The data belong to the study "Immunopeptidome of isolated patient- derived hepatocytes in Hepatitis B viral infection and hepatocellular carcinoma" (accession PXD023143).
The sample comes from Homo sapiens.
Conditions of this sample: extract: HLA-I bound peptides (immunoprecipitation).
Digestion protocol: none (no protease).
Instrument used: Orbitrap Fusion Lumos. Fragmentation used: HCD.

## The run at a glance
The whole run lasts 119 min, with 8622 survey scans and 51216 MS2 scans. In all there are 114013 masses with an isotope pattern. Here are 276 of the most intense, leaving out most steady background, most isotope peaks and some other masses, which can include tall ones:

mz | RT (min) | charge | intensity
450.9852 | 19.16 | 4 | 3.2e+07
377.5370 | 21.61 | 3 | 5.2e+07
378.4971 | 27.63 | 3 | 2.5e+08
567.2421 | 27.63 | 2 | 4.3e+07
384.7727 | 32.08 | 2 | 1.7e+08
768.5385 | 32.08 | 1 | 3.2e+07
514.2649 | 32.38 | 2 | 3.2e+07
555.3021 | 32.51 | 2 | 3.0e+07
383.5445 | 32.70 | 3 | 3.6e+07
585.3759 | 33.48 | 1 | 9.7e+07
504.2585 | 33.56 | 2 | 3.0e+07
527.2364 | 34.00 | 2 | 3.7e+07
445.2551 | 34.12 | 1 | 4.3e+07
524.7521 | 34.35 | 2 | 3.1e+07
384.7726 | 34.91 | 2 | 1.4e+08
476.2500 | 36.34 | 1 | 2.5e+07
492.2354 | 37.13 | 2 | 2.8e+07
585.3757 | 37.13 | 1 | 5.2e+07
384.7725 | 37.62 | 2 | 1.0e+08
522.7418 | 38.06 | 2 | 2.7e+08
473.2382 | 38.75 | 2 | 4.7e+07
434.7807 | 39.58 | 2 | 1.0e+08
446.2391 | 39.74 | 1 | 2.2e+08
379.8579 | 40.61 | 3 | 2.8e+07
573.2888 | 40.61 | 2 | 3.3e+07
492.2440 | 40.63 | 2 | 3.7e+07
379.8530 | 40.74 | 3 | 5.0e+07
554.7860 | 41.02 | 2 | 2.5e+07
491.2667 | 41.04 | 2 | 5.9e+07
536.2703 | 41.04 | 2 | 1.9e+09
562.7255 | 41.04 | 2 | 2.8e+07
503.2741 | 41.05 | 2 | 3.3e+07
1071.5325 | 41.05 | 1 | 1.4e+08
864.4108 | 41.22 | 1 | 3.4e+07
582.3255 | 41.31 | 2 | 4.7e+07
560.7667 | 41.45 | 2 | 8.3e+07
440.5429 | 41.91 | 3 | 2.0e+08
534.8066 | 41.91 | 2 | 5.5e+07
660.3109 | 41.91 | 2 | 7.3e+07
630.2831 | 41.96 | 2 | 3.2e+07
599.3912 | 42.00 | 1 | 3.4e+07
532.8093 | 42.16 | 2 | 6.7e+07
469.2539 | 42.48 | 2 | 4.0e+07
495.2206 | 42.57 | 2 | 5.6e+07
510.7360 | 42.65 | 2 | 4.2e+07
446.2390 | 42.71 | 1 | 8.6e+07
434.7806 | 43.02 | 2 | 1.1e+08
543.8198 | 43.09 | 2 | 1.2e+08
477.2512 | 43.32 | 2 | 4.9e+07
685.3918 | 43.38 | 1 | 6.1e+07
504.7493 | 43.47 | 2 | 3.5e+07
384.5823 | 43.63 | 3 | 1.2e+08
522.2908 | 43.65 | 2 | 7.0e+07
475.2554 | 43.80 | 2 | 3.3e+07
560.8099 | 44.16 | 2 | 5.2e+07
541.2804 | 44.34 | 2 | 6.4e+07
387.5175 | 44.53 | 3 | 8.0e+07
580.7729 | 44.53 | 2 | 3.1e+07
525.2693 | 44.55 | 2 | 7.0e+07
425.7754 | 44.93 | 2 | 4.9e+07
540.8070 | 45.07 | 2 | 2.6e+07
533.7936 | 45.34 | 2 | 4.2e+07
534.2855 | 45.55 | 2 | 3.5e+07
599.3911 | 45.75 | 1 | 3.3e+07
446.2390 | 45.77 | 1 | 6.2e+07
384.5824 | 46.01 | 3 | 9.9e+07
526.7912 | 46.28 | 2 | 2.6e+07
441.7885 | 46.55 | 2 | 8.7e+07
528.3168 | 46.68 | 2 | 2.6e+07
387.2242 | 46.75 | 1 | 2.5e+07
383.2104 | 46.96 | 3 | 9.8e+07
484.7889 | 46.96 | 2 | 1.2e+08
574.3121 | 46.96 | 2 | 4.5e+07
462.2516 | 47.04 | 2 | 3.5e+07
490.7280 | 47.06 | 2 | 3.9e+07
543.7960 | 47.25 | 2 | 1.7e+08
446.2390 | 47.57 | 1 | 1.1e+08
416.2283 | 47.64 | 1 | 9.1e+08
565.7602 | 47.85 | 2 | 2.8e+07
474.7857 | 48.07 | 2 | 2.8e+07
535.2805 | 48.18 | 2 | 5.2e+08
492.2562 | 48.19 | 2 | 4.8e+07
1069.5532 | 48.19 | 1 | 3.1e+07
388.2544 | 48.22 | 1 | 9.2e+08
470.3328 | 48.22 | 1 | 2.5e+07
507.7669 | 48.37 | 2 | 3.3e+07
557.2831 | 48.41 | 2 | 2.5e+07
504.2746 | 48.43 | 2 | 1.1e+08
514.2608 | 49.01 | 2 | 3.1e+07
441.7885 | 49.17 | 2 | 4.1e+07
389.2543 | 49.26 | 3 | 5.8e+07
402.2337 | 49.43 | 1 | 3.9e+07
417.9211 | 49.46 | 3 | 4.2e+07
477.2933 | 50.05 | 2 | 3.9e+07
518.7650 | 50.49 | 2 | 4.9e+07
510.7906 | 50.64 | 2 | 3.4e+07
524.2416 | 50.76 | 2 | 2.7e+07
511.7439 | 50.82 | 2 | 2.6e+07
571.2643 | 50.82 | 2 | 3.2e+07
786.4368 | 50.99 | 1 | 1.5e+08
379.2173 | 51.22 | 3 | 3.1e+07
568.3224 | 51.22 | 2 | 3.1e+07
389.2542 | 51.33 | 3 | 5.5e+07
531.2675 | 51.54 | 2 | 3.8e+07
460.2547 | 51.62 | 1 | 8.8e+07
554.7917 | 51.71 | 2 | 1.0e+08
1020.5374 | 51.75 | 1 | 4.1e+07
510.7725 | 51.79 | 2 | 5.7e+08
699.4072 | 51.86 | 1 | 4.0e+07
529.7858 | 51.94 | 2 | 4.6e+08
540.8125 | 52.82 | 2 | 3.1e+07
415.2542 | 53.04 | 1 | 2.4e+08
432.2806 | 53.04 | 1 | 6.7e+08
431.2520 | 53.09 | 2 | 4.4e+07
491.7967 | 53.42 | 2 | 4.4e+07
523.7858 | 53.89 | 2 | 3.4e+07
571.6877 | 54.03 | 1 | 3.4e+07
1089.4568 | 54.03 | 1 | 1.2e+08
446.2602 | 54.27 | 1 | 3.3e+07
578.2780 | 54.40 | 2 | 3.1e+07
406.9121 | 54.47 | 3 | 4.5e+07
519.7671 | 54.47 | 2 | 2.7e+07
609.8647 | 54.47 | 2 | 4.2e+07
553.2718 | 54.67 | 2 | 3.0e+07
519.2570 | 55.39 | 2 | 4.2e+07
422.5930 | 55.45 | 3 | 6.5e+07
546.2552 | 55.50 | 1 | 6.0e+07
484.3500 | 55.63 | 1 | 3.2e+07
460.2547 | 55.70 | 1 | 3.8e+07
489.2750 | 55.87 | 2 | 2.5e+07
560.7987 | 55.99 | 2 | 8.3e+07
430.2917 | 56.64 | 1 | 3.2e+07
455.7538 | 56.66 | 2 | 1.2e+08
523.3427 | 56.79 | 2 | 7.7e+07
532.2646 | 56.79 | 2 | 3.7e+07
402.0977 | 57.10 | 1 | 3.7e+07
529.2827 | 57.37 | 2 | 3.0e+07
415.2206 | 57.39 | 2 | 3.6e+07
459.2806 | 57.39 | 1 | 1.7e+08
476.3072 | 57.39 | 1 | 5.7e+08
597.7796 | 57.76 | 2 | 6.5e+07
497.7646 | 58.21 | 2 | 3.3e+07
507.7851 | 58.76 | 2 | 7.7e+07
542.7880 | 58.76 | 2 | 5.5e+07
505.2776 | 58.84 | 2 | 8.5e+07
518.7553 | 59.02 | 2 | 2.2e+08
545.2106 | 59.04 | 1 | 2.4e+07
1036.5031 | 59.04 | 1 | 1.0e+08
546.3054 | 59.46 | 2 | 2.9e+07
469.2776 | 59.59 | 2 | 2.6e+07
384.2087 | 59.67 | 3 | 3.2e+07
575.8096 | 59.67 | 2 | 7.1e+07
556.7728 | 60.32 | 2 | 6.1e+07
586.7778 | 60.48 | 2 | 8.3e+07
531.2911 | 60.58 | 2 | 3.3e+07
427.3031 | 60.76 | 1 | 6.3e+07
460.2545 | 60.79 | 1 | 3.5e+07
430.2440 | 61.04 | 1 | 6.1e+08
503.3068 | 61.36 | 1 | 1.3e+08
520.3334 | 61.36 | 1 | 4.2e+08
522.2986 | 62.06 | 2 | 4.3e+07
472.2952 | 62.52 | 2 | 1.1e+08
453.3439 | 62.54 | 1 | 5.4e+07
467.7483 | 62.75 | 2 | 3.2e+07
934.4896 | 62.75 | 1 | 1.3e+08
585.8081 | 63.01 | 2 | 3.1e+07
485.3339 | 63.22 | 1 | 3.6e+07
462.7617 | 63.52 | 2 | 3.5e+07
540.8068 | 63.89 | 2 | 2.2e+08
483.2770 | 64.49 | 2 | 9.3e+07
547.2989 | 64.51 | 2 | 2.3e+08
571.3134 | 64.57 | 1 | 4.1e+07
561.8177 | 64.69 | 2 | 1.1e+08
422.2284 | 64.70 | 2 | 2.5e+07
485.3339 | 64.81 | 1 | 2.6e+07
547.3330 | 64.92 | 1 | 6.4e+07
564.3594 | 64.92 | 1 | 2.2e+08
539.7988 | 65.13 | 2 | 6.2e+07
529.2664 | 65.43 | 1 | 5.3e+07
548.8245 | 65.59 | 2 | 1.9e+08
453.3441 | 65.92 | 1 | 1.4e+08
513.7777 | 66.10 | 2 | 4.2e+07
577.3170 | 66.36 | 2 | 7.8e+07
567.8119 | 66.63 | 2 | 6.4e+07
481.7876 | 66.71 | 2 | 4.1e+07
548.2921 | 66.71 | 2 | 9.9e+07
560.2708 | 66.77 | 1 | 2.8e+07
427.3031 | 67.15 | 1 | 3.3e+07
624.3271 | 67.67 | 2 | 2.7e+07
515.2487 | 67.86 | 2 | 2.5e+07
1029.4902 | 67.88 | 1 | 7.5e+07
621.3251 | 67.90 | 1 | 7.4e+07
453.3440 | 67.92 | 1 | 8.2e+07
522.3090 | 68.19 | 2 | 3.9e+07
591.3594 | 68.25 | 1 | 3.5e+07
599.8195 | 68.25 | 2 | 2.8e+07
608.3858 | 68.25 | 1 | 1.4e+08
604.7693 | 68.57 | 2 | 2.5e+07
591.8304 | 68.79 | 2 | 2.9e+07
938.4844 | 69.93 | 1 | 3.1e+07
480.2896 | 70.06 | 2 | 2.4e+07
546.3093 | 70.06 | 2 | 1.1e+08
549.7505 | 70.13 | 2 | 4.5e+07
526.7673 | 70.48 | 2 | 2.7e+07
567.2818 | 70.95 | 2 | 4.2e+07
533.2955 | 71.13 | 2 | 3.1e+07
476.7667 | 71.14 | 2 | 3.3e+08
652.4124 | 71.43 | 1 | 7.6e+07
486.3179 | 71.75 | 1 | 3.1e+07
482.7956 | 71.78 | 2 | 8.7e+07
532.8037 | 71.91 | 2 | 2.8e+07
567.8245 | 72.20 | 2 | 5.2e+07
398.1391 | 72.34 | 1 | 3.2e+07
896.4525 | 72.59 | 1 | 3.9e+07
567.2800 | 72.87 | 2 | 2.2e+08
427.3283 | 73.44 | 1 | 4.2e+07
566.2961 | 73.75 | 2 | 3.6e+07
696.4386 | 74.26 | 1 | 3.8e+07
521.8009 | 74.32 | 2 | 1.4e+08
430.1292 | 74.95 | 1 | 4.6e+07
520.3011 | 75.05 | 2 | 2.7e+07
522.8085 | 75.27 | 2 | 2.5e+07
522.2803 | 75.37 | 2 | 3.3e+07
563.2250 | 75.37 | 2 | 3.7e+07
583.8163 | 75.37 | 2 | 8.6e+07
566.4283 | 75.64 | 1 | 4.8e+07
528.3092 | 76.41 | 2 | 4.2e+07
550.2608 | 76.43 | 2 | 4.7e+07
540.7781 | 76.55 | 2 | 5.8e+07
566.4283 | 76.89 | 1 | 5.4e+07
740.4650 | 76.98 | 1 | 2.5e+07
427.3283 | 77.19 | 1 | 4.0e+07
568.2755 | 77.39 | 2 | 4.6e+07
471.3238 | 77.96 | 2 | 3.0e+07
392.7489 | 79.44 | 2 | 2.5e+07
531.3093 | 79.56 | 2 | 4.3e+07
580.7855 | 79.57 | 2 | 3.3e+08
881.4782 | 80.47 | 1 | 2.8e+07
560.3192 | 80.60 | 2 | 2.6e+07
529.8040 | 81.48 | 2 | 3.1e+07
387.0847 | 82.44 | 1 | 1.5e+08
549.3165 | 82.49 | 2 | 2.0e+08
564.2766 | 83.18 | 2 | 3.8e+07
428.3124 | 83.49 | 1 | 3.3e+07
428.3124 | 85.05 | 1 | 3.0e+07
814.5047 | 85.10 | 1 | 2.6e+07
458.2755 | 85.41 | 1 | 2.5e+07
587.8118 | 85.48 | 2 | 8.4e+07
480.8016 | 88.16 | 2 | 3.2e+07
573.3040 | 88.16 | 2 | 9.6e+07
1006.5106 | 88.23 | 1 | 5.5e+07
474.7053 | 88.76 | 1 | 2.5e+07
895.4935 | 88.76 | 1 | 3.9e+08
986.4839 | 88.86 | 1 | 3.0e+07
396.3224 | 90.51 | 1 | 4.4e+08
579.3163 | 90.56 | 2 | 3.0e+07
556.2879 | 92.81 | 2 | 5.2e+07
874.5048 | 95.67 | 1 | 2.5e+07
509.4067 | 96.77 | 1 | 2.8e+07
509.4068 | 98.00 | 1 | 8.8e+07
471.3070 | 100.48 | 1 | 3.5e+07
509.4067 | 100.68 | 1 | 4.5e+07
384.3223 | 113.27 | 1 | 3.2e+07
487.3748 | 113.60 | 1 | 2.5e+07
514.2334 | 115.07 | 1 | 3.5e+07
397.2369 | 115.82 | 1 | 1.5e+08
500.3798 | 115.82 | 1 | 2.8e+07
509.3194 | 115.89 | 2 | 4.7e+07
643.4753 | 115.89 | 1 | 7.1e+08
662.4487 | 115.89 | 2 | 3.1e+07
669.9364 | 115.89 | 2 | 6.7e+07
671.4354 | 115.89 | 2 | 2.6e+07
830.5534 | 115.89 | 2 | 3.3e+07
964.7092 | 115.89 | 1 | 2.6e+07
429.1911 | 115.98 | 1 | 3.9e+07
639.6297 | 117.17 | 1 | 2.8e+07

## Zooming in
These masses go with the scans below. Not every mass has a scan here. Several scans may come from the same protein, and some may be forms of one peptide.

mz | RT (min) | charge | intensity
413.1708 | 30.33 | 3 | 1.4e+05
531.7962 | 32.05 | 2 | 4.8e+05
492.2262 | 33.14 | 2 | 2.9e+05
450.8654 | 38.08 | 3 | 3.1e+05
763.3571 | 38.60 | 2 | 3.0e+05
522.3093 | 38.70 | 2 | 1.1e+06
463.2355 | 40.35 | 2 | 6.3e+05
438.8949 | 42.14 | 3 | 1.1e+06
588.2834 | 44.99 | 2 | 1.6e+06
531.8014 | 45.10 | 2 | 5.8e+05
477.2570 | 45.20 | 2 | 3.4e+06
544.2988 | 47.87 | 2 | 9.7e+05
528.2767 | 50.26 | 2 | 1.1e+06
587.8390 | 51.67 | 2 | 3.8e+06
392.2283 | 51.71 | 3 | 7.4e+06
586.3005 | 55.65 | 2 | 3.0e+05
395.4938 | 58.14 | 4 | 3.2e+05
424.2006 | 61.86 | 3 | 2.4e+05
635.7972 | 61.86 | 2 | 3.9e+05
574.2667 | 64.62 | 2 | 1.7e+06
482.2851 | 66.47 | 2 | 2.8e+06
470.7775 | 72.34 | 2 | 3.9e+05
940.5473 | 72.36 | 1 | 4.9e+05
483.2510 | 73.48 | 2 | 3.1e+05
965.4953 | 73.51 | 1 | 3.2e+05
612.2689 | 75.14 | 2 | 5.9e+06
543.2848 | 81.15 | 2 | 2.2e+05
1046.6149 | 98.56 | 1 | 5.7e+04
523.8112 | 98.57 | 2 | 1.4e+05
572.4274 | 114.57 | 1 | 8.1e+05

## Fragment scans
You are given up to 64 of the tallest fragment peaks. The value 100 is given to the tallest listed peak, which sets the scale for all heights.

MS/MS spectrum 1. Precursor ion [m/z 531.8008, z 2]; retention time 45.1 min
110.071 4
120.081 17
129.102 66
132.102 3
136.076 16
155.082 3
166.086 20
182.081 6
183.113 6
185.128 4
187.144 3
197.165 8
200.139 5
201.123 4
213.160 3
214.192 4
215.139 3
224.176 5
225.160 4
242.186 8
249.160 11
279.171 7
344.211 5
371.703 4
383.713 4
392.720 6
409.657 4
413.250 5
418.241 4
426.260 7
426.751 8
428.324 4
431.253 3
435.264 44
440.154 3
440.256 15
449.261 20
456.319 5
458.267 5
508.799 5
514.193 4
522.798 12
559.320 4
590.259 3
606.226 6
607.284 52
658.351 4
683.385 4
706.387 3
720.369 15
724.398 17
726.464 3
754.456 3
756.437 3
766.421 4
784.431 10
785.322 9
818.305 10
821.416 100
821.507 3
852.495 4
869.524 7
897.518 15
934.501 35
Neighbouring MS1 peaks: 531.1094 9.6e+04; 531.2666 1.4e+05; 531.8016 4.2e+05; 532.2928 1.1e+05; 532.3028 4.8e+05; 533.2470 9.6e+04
Peak identities:
182.08	y1 +Y
607.28	y5
720.37	y6 +L
821.42	y7 +T
934.50	y8 +I
242.19	b2 +KI
456.32	b4 +TL
590.26	y5-NH3
224.18	b2-H2O
225.16	b2-NH3
214.19	a2
428.32	a4
522.80	precursor-H2O^2
136.08	immonium Y
Candidate sequences:
* KITLPGRDY (prob. 98%)
Protein: Calmodulin-like protein 4 (CALML4, Q96GE6)

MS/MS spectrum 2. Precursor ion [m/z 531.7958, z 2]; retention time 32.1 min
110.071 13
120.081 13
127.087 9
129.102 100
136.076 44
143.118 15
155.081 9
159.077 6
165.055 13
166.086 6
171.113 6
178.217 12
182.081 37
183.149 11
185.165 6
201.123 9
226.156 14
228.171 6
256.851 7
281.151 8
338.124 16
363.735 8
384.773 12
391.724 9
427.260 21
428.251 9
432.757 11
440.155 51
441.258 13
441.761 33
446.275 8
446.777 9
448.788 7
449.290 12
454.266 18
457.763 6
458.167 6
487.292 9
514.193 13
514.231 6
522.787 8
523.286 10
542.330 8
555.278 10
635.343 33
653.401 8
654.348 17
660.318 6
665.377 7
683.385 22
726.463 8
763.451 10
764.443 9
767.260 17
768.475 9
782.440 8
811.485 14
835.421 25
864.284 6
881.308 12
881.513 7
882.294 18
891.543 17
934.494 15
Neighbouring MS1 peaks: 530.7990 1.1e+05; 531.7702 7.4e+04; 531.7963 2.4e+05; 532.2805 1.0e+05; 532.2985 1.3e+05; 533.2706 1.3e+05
Peak identities:
182.08	y1 +Y
281.15	y2 +V
835.42	y7
934.49	y8 +V
228.17	b2 +KV
782.44	b7
391.72	b7^2
881.51	b8 +V
441.26	b8^2
522.79	precursor-H2O^2
523.29	precursor-NH3^2
136.08	immonium Y
Candidate sequences:
* KVQPEVTVY (prob. 70%)
* VKAELSGPVY (prob. 5%)
Protein: HLA class II histocompatibility antigen, DO beta chain (HLA-DOB, P13765), if the peptide is right
Likely interfering peptide: AVKERIAKF (2+, m/z 531.33): y1 166.09, b2 171.11, b4 428.25, y6 763.45, b7 768.48, y7 891.54

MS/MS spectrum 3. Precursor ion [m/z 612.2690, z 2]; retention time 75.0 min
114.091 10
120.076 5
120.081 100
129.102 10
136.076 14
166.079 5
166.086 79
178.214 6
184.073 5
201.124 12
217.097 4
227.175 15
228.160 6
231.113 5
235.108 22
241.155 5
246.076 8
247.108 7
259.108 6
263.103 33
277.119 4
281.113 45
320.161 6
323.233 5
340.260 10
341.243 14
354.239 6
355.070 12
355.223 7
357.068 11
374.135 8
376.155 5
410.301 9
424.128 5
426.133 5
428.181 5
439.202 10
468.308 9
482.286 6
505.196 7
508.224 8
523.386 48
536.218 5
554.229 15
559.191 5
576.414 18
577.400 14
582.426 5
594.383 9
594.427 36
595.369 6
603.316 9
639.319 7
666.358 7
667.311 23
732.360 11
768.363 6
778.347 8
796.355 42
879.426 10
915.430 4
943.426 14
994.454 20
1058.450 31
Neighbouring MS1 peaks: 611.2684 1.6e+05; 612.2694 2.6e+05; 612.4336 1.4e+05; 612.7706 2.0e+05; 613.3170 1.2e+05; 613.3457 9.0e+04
Peak identities:
166.09	y1 +F
281.11	y2 +D
428.18	y3 +F
439.20	b3 +KYM(+15.99)
554.23	b4 +D
667.31	b5 +I
796.36	b6 +E
943.43	b7 +F
1058.45	b8 +D
263.10	y2-H2O
536.22	b4-H2O
603.32	b5-CH4SO
732.36	b6-CH4SO
778.35	b6-H2O
879.43	b7-CH4SO
994.45	b8-CH4SO
639.32	a5
768.36	a6
915.43	a7
259.11	int. EF-H2O
277.12	int. EF
376.16	int. M(+15.99)DI
426.13	int. YM(+15.99)D
505.20	int. M(+15.99)DIE
120.08	immonium F
136.08	immonium Y
Candidate sequences:
* KYM(+15.99)DIEFDF (prob. 99%)
Protein: Unconventional myosin-Ib (MYO1B, O43795) (or a close relative)

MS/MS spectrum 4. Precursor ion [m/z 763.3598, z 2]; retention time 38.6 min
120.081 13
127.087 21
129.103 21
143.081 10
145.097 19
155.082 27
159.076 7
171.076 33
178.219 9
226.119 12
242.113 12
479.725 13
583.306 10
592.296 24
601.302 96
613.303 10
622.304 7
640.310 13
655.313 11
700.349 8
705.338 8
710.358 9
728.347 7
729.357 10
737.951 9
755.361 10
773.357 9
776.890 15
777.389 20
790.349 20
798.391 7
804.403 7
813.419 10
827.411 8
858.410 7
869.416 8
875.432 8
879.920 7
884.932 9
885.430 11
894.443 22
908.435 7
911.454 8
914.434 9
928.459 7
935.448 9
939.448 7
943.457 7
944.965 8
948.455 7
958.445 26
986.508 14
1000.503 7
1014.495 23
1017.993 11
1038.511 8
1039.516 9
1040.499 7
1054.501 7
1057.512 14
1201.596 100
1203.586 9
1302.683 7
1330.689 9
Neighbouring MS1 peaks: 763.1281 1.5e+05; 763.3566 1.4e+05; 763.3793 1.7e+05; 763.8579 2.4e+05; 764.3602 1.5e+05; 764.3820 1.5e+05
Peak identities: nothing assigned
Candidate sequences: none found

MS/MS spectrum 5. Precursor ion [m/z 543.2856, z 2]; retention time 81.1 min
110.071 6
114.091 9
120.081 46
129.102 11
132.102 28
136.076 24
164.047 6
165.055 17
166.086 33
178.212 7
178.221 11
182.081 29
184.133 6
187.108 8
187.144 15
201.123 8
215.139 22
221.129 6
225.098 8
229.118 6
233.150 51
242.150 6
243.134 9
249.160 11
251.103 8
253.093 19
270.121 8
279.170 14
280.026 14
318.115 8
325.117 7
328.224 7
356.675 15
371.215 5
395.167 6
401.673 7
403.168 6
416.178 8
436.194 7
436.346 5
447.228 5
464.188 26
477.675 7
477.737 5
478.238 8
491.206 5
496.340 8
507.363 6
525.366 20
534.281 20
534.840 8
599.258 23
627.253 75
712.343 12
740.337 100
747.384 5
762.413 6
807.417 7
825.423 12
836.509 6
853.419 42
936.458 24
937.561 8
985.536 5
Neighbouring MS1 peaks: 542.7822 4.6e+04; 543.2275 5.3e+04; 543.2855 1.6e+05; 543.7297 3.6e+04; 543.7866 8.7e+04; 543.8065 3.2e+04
Peak identities:
132.10	y1 +L
233.15	y2 +T
464.19	b4
627.25	b5 +Y
740.34	b6 +I
853.42	b7 +L
477.74	b8^2 +T
114.09	y1-H2O
215.14	y2-H2O
328.22	y3-H2O
371.22	y6-H2O^2
936.46	b8-H2O
436.19	a4
599.26	a5
712.34	a6
825.42	a7
534.28	precursor-H2O^2
225.10	int. SH
110.07	immonium H
136.08	immonium Y
Candidate sequences:
* (-17.03)-QQSHYILTL (prob. 99%)
Protein: Ral GTPase-activating protein subunit alpha-2 (RALGAPA2, Q2PPJ7)

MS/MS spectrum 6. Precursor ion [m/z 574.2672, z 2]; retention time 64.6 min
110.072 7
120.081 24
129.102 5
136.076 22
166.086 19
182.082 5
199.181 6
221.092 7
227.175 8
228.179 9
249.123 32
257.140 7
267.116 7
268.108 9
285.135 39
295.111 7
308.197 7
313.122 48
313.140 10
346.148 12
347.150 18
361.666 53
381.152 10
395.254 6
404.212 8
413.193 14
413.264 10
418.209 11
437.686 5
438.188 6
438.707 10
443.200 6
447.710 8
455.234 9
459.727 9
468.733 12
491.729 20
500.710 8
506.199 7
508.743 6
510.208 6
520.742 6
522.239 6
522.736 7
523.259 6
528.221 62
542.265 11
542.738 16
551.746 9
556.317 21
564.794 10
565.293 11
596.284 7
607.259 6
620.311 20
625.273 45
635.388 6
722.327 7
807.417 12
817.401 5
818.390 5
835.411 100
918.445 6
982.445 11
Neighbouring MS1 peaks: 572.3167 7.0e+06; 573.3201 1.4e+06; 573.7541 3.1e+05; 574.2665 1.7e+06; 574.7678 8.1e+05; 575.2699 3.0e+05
Peak identities:
166.09	y1 +F
313.12	y2 +M(+15.99)
523.26	y4 +PL
620.31	y5 +P
285.14	b2 +FH
413.19	b3 +Q
528.22	b4 +D
625.27	b5 +P
313.14	b5^2
722.33	b6 +P
361.67	b6^2
835.41	b7 +L
418.21	b7^2
982.45	b8 +M(+15.99)
491.73	b8^2
249.12	y2-CH4SO
295.11	y2-H2O
556.32	y5-CH4SO
510.21	b4-H2O
607.26	b5-H2O
817.40	b7-H2O
818.39	b7-NH3
918.45	b8-CH4SO
257.14	a2
807.42	a7
542.27	precursor-CH4SO^2
308.20	int. PPL
381.15	int. HQD
455.23	int. PPLM(+15.99)
110.07	immonium H
120.08	immonium F
Candidate sequences:
* FHQDPPLM(+15.99)F (prob. 99%)
Protein: Beta-glucuronidase (GUSB, P08236)

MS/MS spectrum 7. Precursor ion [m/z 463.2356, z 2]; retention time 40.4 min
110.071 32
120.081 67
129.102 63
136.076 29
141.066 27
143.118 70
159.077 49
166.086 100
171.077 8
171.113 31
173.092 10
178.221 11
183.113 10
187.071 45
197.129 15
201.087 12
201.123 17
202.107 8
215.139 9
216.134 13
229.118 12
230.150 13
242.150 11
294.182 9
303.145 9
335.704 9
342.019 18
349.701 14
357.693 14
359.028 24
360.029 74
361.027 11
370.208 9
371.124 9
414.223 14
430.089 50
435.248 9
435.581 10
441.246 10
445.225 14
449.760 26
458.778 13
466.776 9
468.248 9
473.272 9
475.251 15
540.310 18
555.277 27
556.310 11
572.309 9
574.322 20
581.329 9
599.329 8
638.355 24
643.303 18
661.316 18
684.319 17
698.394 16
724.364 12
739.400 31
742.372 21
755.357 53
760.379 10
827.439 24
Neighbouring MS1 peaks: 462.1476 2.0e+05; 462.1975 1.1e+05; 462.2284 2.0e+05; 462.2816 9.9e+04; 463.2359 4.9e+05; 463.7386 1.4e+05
Peak identities:
166.09	y1 +F
294.18	y2 +K
468.25	y4 +SS
555.28	y5 +S
684.32	y6 +E
755.36	y7 +A
171.11	b2 +GL
242.15	b3 +A
760.38	b8
742.37	b8-H2O
143.12	a2
120.08	immonium F
Candidate sequences:
* GLAESSSKF (prob. 99%)
Protein: Zinc finger protein 638 (ZNF638, Q14966)

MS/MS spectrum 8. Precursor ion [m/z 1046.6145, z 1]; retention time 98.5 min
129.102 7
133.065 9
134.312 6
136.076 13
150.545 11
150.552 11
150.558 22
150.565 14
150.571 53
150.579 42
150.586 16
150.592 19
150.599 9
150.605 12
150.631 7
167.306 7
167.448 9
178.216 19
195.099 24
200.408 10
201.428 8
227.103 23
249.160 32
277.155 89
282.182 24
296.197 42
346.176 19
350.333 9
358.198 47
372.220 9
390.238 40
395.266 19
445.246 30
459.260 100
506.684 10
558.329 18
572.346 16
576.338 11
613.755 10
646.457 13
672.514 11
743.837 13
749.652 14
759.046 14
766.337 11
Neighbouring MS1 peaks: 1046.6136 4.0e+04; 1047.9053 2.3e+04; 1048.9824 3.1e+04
Peak identities:
358.20	y3 +PEL
277.16	b2 +IY
390.24	b3 +L
576.34	b5 +VS
558.33	b5-H2O
249.16	a2
136.08	immonium Y
Candidate sequences:
* IYLVSIPEL (prob. 98%)
Protein: V-type proton ATPase 116 kDa subunit a 2 (ATP6V0A2, Q9Y487)

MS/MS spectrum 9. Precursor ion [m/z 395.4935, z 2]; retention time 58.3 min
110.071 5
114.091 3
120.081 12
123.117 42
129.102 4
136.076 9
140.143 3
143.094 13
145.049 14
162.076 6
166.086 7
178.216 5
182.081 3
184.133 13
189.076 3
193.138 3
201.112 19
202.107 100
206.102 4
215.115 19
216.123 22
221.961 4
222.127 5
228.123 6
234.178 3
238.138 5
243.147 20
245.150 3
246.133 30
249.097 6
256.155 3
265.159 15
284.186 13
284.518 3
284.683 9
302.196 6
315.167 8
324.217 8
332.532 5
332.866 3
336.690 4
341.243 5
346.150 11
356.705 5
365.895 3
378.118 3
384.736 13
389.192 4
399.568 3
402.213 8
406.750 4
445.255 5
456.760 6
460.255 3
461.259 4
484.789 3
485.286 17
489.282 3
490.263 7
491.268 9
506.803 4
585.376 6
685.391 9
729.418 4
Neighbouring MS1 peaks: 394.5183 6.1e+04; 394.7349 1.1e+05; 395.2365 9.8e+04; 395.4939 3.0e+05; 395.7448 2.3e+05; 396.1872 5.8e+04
Peak identities: nothing assigned
Candidate sequences: no peptide assigned

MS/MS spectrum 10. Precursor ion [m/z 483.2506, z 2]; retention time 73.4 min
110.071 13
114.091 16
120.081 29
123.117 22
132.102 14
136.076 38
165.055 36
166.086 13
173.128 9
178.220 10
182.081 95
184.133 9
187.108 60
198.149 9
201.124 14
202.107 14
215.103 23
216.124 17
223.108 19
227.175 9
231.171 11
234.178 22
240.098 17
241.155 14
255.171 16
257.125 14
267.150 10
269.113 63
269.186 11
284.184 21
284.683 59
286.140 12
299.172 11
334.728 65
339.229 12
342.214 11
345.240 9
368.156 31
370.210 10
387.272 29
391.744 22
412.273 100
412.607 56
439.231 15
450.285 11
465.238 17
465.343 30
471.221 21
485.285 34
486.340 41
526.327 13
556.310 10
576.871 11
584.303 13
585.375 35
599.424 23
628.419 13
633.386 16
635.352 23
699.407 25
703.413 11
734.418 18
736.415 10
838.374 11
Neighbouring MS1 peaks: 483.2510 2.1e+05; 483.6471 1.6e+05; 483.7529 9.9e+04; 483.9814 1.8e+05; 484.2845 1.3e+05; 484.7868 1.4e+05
Peak identities:
182.08	y1 +Y
269.11	y2 +S
215.10	b2 +DV
286.14	b3 +A
471.22	b5 +QG
584.30	b6 +I
187.11	a2
556.31	a6
257.13	int. AQG
299.17	int. VAQ
370.21	int. AQGI
136.08	immonium Y
Candidate sequences:
* DVAQGILSY (prob. 99%)
Protein: Granzyme H (GZMH, P20718)

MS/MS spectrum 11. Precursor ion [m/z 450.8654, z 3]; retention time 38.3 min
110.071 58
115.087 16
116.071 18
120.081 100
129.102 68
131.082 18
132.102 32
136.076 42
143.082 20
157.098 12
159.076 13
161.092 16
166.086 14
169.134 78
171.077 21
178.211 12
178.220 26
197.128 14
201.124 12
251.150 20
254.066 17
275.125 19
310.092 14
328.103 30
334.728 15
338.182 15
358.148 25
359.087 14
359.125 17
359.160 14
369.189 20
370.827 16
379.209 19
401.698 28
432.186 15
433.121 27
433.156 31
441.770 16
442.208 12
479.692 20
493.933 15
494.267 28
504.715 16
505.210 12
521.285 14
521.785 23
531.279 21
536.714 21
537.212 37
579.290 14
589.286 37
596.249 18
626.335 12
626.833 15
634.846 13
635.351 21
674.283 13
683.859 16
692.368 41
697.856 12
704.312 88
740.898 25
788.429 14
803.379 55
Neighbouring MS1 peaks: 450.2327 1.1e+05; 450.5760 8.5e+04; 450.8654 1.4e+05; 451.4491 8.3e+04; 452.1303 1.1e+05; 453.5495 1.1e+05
Peak identities:
132.10	y1 +I
275.13	b2 +HH
674.28	b5 +DFH
479.69	b7^2 +HM(+15.99)
536.71	b8^2 +N
110.07	immonium H
120.08	immonium F
Candidate sequences:
* HHDFHHM(+15.99)NFI (prob. 99%)
Protein: Methylsterol monooxygenase 1 (MSMO1, Q15800)

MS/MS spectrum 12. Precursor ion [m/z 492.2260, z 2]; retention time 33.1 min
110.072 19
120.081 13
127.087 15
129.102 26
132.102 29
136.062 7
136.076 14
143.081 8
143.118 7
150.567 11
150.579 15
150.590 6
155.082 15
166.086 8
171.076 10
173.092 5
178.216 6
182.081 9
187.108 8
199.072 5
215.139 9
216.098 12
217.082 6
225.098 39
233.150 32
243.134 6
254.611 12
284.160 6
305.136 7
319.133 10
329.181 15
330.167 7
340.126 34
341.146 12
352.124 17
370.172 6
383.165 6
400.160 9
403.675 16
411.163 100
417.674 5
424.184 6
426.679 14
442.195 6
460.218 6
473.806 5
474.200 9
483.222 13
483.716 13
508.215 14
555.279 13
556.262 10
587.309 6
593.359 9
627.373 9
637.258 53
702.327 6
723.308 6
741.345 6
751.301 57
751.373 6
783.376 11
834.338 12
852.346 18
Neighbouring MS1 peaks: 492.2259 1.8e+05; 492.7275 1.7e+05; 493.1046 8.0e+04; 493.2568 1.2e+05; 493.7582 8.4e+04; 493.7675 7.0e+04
Peak identities:
132.10	y1 +L
233.15	y2 +T
225.10	b2 +SH
340.13	b3 +D
411.16	b4 +A
508.22	b5 +P
254.61	b5^2
637.26	b6 +E
319.13	b6^2
751.30	b7 +N
852.35	b8 +T
426.68	b8^2
215.14	y2-H2O
329.18	y3-H2O
330.17	y3-NH3
555.28	y5-H2O
556.26	y5-NH3
741.35	y7-H2O
834.34	b8-H2O
417.67	b8-H2O^2
383.17	a4
723.31	a7
483.22	precursor-H2O^2
483.72	precursor-NH3^2
216.10	int. NT
341.15	int. PEN
442.20	int. PENT
110.07	immonium H
Candidate sequences:
* SHDAPENTL (prob. 99%)
Protein: Glycerophosphodiester phosphodiesterase 1 (GDE1, Q9NZC3)

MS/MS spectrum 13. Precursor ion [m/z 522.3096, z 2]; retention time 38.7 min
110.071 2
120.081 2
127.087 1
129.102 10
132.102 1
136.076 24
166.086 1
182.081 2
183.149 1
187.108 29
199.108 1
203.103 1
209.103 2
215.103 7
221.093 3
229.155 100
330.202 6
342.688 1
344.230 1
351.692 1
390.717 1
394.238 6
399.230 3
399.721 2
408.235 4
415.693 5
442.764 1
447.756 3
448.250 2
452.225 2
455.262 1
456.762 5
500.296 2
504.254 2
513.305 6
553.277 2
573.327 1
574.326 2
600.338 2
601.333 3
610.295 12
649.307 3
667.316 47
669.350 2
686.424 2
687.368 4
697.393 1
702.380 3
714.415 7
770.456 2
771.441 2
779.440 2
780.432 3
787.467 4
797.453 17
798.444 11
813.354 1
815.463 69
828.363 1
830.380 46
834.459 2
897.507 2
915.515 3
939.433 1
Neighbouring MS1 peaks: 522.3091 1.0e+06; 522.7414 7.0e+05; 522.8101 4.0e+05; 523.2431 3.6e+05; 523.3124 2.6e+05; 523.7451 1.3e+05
Peak identities:
132.10	y1 +L
229.16	y2 +P
330.20	y3 +T
915.52	y8
344.23	b3 +KSK
601.33	b5 +EQ
714.42	b6 +L
815.46	b7 +T
408.24	b7^2
456.76	b8^2 +P
897.51	y8-H2O
199.11	b2-NH3
455.26	b4-H2O
697.39	b6-NH3
797.45	b7-H2O
798.44	b7-NH3
399.23	b7-H2O^2
399.72	b7-NH3^2
447.76	b8-H2O^2
448.25	b8-NH3^2
686.42	a6
787.47	a7
513.31	precursor-H2O^2
Candidate sequences:
* KSKEQLTPL (prob. 99%)
Protein: Apolipoprotein A-II (APOA2, P02652)
Likely interfering peptide: DVYGGTNRY (2+, m/z 522.74): y1 182.08, b2 215.10, y3 452.23, y4 553.28, y5 610.30, y6 667.32, y7 830.38

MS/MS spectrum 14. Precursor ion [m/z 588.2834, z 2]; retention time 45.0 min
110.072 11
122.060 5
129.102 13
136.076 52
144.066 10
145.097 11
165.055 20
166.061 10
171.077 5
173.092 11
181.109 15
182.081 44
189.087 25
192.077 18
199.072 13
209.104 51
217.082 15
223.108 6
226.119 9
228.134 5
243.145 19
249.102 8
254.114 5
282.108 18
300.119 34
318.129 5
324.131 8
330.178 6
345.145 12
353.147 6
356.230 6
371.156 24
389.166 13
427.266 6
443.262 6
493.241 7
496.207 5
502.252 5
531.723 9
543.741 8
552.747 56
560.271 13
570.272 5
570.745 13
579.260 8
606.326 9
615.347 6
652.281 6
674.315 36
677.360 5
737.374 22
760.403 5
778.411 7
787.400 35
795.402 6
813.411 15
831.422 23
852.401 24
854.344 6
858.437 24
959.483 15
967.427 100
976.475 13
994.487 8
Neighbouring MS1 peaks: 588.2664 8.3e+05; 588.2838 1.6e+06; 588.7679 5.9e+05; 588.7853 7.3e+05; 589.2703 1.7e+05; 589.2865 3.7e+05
Peak identities:
182.08	y1 +Y
345.15	y2 +Y
560.27	y4 +KS
674.32	y5 +N
787.40	y6 +I
858.44	y7 +A
959.48	y8 +T
217.08	b2 +DT
318.13	b3 +T
389.17	b4 +A
502.25	b5 +I
831.42	b8 +NKS
994.49	b9 +Y
199.07	b2-H2O
300.12	b3-H2O
371.16	b4-H2O
813.41	b8-H2O
976.48	b9-H2O
189.09	a2
145.10	int. TA-CO
173.09	int. TA
228.13	int. IN
243.15	int. NK
330.18	int. NKS
356.23	int. INK
427.27	int. AINK
443.26	int. INKS
493.24	int. NKSY
136.08	immonium Y
Candidate sequences:
* DTTAINKSYY (prob. 99%)
Protein: Rho guanine nucleotide exchange factor 7 (ARHGEF7, Q14155)

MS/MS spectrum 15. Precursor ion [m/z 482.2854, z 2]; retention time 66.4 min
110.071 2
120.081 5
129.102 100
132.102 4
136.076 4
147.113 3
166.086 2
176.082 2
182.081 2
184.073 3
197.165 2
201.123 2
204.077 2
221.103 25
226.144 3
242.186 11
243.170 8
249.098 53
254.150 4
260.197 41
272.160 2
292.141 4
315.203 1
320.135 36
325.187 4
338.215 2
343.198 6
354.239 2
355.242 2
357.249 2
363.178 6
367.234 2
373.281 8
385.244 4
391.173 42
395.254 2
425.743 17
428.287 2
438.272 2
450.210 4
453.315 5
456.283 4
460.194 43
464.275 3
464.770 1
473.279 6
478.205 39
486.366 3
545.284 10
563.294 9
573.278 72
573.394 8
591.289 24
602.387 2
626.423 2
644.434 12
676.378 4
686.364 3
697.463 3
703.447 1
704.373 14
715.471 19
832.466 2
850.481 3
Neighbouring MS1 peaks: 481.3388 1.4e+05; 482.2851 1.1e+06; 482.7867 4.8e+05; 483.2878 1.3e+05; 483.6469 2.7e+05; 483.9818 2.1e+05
Peak identities:
132.10	y1 +L
260.20	y2 +K
373.28	y3 +L
486.37	y4 +L
573.39	y5 +S
644.43	y6 +A
715.47	y7 +A
249.10	b2 +(-17.03)-QH
320.14	b3 +A
391.17	b4 +A
478.21	b5 +S
591.29	b6 +L
704.37	b7 +L
832.47	b8 +K
242.19	y2-H2O
243.17	y2-NH3
626.42	y6-H2O
697.46	y7-H2O
460.19	b5-H2O
573.28	b6-H2O
686.36	b7-H2O
221.10	a2
292.14	a3
363.18	a4
450.21	a5
563.29	a6
676.38	a7
473.28	precursor-H2O^2
201.12	int. SL
254.15	int. ASL-H2O
272.16	int. ASL
343.20	int. AASL
385.24	int. ASLL
110.07	immonium H
Candidate sequences:
* (-17.03)-QHAASLLKL (prob. 99%)
Protein: Protein virilizer homolog (VIRMA, Q69YN4)

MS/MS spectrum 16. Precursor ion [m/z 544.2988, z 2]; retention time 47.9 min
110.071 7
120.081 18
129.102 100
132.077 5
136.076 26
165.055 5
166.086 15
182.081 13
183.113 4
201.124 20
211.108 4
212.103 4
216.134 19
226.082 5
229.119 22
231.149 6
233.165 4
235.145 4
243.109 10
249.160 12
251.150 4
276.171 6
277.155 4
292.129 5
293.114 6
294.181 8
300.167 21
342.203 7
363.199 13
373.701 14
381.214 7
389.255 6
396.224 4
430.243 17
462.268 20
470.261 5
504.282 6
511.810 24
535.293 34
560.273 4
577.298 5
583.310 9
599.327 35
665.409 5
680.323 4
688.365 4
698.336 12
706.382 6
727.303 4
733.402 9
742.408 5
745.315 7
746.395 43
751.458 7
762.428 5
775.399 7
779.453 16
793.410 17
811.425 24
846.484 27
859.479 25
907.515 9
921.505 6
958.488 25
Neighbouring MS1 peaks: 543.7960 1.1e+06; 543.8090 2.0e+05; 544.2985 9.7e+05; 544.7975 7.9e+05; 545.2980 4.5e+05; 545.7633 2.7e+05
Peak identities:
363.20	y3 +STR
462.27	y4 +V
599.33	y5 +H
300.17	y5^2
746.40	y6 +F
373.70	y6^2
859.48	y7 +I
430.24	y7^2
229.12	b2 +EV
342.20	b3 +I
211.11	b2-H2O
201.12	a2
535.29	precursor-H2O^2
110.07	immonium H
120.08	immonium F
Candidate sequences:
* EVIFHVSTR (prob. 99%)
Protein: Ral GTPase-activating protein subunit alpha-2 (RALGAPA2, Q2PPJ7) (or a close relative)
Likely interfering peptide: KFIDTTSKF (2+, m/z 543.79): y1 166.09, b2 276.17, y2 294.18, y3 381.21, b3 389.26, b4 504.28, y5 583.31, y6 698.34, b6 706.38, b7 793.41, y7 811.43, b8 921.51, y8 958.49

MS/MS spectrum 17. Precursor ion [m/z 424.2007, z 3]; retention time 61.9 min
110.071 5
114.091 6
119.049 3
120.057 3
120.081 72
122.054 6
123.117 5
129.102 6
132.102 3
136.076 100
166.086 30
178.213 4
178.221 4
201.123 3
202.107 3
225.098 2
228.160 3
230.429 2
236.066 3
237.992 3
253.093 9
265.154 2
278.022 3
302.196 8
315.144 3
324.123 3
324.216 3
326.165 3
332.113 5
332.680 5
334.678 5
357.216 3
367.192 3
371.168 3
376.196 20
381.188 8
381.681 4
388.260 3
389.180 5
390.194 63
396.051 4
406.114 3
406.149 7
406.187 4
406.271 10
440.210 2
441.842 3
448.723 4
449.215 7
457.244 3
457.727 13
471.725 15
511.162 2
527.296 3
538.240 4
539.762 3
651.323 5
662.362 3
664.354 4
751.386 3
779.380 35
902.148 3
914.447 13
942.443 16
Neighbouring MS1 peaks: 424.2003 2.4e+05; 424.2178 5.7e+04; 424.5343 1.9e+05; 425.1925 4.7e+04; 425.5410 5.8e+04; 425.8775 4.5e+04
Peak identities:
166.09	y1 +F
253.09	b2 +DH
538.24	b4 +ER
651.32	b5 +L
326.17	b5^2
779.38	b6 +Q
390.19	b6^2
942.44	b7 +Y
471.73	b7^2
381.19	b6-H2O^2
381.68	b6-NH3^2
225.10	a2
751.39	a6
914.45	a7
527.30	int. ERLQ
110.07	immonium H
120.08	immonium F
136.08	immonium Y
Candidate sequences:
* DHERLQYYF (prob. 99%)
Protein: NBAS subunit of NRZ tethering complex (NBAS, A2RRP1)

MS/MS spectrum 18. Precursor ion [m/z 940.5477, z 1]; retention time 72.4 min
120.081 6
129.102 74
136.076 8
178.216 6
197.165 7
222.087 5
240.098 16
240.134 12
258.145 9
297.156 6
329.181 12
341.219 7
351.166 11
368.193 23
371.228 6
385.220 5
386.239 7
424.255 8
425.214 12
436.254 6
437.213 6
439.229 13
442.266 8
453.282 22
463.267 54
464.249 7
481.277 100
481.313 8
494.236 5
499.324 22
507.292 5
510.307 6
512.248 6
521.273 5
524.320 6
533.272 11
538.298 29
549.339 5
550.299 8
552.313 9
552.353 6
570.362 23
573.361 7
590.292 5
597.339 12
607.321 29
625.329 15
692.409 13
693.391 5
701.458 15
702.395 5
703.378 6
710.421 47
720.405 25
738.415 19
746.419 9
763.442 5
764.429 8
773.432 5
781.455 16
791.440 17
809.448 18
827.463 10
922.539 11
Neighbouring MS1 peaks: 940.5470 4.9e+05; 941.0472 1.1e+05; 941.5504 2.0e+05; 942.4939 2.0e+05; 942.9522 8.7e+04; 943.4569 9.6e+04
Peak identities:
573.36	y6
701.46	y7 +K
240.10	b2 +(-17.03)-QQ
368.19	b3 +K
481.28	b4 +L
538.30	b5 +G
625.33	b6 +S
738.42	b7 +L
809.45	b8 +A
442.27	y5-H2O
463.27	b4-H2O
464.25	b4-NH3
521.27	b5-NH3
607.32	b6-H2O
720.41	b7-H2O
791.44	b8-H2O
453.28	a4
510.31	a5
597.34	a6
710.42	a7
781.46	a8
922.54	precursor-H2O
240.13	int. LGS-H2O
258.15	int. LGS
329.18	int. GSLA
371.23	int. LGSL
386.24	int. KLGS
Candidate sequences:
* (-17.03)-QQKLGSLAL (prob. 99%)
Protein: Hsp90 co-chaperone Cdc37-like 1 (CDC37L1, Q7L3B6)

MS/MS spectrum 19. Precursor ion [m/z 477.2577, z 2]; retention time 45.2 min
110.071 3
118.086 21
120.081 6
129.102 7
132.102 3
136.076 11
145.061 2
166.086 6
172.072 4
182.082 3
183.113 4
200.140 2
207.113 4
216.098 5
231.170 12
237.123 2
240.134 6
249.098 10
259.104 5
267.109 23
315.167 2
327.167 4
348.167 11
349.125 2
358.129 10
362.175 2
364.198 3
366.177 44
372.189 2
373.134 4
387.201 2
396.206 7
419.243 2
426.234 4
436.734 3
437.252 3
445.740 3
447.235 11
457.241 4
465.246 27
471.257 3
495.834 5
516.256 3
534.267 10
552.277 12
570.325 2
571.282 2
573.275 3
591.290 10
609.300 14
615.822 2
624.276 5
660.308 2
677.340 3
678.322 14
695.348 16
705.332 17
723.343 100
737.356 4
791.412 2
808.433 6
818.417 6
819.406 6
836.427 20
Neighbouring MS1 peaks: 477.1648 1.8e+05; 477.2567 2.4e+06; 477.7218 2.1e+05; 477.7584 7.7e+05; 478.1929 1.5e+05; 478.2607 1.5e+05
Peak identities:
118.09	y1 +V
231.17	y2 +L
267.11	b2 +EH
366.18	b3 +V
465.25	b4 +V
552.28	b5 +S
609.30	b6 +G
723.34	b7 +N
362.18	b7^2
836.43	b8 +L
471.26	y5-H2O
570.33	y6-H2O
249.10	b2-H2O
348.17	b3-H2O
447.24	b4-H2O
534.27	b5-H2O
591.29	b6-H2O
705.33	b7-H2O
818.42	b8-H2O
819.41	b8-NH3
437.25	a4
695.35	a7
808.43	a8
145.06	int. SG
172.07	int. GN
259.10	int. SGN
372.19	int. SGNL
110.07	immonium H
Candidate sequences:
* EHVVSGNLV (prob. 99%)
Protein: Alcohol dehydrogenase 1C (ADH1C, P00326)

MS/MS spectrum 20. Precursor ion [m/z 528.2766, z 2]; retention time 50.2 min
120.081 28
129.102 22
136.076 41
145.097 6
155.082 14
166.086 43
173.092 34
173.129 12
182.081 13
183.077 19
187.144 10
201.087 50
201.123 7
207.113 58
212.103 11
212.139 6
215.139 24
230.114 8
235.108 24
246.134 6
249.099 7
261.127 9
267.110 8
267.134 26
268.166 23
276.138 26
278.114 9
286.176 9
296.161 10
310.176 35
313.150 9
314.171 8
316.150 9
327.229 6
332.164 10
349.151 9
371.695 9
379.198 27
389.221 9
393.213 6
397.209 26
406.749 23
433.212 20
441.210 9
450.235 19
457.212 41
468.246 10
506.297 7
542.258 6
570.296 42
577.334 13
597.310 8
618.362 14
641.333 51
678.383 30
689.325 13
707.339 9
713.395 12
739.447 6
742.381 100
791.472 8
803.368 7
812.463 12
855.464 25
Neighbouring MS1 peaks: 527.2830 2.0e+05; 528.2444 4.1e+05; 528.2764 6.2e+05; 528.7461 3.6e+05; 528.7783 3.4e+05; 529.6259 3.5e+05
Peak identities:
182.08	y1 +Y
310.18	y2 +K
457.21	y3 +M(+15.99)
570.30	y4 +I
641.33	y5 +A
742.38	y6 +T
371.70	y6^2
855.46	y7 +I
201.09	b2 +EA
314.17	b3 +I
393.21	y3-CH4SO
506.30	y4-CH4SO
577.33	y5-CH4SO
678.38	y6-CH4SO
791.47	y7-CH4SO
183.08	b2-H2O
296.16	b3-H2O
397.21	b4-H2O
468.25	b5-H2O
173.09	a2
286.18	a3
187.14	int. IT-CO
215.14	int. IT
261.13	int. IM(+15.99)
276.14	int. M(+15.99)K
332.16	int. AIM(+15.99)
389.22	int. IM(+15.99)K
433.21	int. TAIM(+15.99)
136.08	immonium Y
Candidate sequences:
* EAITAIM(+15.99)KY (prob. 99%)
Protein: Zinc finger protein 638 (ZNF638, Q14966)

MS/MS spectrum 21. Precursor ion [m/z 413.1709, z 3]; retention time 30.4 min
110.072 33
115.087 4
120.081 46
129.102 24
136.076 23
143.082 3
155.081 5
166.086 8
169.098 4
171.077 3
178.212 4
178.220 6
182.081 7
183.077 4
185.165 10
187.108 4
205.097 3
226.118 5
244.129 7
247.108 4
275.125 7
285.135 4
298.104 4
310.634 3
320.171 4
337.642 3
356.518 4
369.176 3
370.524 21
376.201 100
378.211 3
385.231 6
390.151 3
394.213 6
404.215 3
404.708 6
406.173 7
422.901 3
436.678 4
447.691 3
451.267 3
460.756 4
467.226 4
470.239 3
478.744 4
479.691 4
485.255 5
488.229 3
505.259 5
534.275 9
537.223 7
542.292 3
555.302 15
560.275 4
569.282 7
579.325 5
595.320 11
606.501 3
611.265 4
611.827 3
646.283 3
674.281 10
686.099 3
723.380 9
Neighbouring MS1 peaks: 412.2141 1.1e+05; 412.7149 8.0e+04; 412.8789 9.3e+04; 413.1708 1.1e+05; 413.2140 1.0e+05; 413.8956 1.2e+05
Relative to scan 11, the neutral mass is about 113.08 Da lighter. The peaks in common include that scan's b2, b5 and b7^2.
Peak identities:
166.09	y1 +F
275.13	b2 +HH
390.15	b3 +D
537.22	b4 +F
674.28	b5 +H
337.64	b5^2
406.17	b6^2 +H
479.69	b7^2 +M(+15.99)
646.28	a5
110.07	immonium H
120.08	immonium F
Candidate sequences:
* HHDFHHM(+15.99)NF (prob. 99%)
Protein: Methylsterol monooxygenase 1 (MSMO1, Q15800)

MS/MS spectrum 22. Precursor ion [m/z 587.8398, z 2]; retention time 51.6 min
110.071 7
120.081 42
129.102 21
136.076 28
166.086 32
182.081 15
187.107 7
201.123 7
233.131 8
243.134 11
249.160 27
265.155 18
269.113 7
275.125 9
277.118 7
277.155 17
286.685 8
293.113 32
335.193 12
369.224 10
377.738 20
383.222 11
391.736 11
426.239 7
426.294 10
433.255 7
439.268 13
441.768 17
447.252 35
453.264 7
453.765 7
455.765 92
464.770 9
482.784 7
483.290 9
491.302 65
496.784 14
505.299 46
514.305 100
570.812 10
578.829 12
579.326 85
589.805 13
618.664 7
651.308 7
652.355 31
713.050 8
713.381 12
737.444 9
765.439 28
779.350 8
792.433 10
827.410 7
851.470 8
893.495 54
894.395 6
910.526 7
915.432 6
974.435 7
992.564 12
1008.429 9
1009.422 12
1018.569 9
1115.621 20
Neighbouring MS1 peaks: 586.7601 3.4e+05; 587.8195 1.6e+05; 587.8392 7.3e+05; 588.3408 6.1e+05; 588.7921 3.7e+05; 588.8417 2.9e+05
Peak identities:
166.09	y1 +F
265.16	y2 +V
1018.57	y8
426.29	b3 +RIR
335.19	b5^2 +EN
391.74	b6^2 +I
910.53	b7 +Q
455.77	b7^2
505.30	b8^2 +V
652.36	b5-NH3
765.44	b6-NH3
383.22	b6-NH3^2
893.50	b7-NH3
447.25	b7-NH3^2
992.56	b8-NH3
496.78	b8-NH3^2
578.83	precursor-H2O^2
579.33	precursor-NH3^2
120.08	immonium F
Candidate sequences:
* RIRENIQVF (prob. 99%)
Protein: Aldo-keto reductase family 1 member C4 (AKR1C4, P17516)

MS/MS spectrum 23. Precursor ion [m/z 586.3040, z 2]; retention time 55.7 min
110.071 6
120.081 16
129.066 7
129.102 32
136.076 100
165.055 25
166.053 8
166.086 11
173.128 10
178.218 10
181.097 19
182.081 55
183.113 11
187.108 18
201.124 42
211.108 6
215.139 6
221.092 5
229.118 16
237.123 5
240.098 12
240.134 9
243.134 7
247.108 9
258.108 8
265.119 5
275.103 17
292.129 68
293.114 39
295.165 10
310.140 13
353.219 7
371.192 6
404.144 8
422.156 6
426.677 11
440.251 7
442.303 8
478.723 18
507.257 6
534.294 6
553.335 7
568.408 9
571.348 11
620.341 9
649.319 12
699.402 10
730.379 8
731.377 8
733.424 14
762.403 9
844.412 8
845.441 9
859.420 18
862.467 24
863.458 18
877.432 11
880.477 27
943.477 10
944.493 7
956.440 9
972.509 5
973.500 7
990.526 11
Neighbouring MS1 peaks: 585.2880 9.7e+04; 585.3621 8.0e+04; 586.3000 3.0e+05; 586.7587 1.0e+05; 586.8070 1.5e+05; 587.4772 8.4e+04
Peak identities:
182.08	y1 +Y
310.14	y2 +Q
880.48	y7
292.13	b2 +YQ
507.26	b4 +KS
620.34	b5 +L
733.42	b6 +L
862.47	b7 +E
990.53	b8 +Q
293.11	y2-NH3
422.16	y3-NH3
863.46	y7-NH3
275.10	b2-NH3
845.44	b7-NH3
972.51	b8-H2O
973.50	b8-NH3
173.13	int. SL-CO
183.11	int. SL-H2O
201.12	int. SL
215.14	int. LE-CO
240.10	int. EQ-H2O
243.13	int. LE
258.11	int. EQ
371.19	int. LEQ
442.30	int. KSLL
136.08	immonium Y
Candidate sequences:
* YQKSLLEQY (prob. 99%)
Protein: Beta-glucuronidase (GUSB, P08236)

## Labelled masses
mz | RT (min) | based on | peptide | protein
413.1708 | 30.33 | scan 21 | HHDFHHM(+15.99)NF | MSMO1
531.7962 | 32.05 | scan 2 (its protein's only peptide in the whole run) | KVQPEVTVY (uncertain) | HLA-DOB, if the peptide is right (rests on one peptide)
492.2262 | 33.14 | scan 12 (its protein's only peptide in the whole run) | SHDAPENTL | GDE1 (rests on one peptide)
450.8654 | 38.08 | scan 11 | HHDFHHM(+15.99)NFI | MSMO1
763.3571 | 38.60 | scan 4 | unknown | -
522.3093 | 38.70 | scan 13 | KSKEQLTPL | APOA2
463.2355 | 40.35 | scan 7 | GLAESSSKF | ZNF638
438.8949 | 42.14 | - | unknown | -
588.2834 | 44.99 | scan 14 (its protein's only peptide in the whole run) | DTTAINKSYY | ARHGEF7 (rests on one peptide)
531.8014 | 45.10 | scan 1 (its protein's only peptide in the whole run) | KITLPGRDY | CALML4 (rests on one peptide)
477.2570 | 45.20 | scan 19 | EHVVSGNLV | ADH1C
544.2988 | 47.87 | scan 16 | EVIFHVSTR | RALGAPA2 (or a close relative)
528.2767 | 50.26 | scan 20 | EAITAIM(+15.99)KY | ZNF638
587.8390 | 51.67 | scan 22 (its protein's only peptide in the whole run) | RIRENIQVF | AKR1C4 (rests on one peptide)
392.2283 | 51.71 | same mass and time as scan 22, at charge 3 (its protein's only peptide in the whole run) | RIRENIQVF | AKR1C4 (rests on one peptide)
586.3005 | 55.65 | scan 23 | YQKSLLEQY | GUSB
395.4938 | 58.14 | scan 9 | unknown | -
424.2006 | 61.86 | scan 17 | DHERLQYYF | NBAS
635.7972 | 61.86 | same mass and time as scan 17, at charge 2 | DHERLQYYF | NBAS
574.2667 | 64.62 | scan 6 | FHQDPPLM(+15.99)F | GUSB
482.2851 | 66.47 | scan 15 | (-17.03)-QHAASLLKL | VIRMA
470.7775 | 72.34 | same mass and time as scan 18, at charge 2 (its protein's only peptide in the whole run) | (-17.03)-QQKLGSLAL | CDC37L1 (rests on one peptide)
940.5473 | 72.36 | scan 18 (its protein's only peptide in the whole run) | (-17.03)-QQKLGSLAL | CDC37L1 (rests on one peptide)
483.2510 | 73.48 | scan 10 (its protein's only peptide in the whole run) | DVAQGILSY | GZMH (rests on one peptide)
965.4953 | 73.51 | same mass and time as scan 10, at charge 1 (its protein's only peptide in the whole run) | DVAQGILSY | GZMH (rests on one peptide)
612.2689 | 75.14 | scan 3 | KYM(+15.99)DIEFDF | MYO1B (or a close relative)
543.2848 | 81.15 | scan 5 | (-17.03)-QQSHYILTL | RALGAPA2
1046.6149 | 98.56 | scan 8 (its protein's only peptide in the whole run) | IYLVSIPEL | ATP6V0A2 (rests on one peptide)
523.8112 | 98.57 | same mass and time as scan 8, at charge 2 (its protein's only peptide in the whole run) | IYLVSIPEL | ATP6V0A2 (rests on one peptide)
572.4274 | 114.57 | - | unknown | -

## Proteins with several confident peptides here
- Scans 5 and 16: 2 peptides of Ral GTPase-activating protein subunit alpha-2 (RALGAPA2, Q2PPJ7). These scans cover residues 1314-1322 and 1716-1724 of its 1873 residues. 1 of the peptides could also come from a close relative.
- Scans 6 and 23: 2 peptides of Beta-glucuronidase (GUSB, P08236). These scans cover residues 549-557 and 561-569 of its 651 residues.
- Scans 7 and 20: 2 peptides of Zinc finger protein 638 (ZNF638, Q14966). These scans cover residues 723-731 and 1448-1456 of its 1978 residues.
- Scans 11 and 21: 2 peptides of Methylsterol monooxygenase 1 (MSMO1, Q15800). These scans cover residues 249-258 of its 293 residues.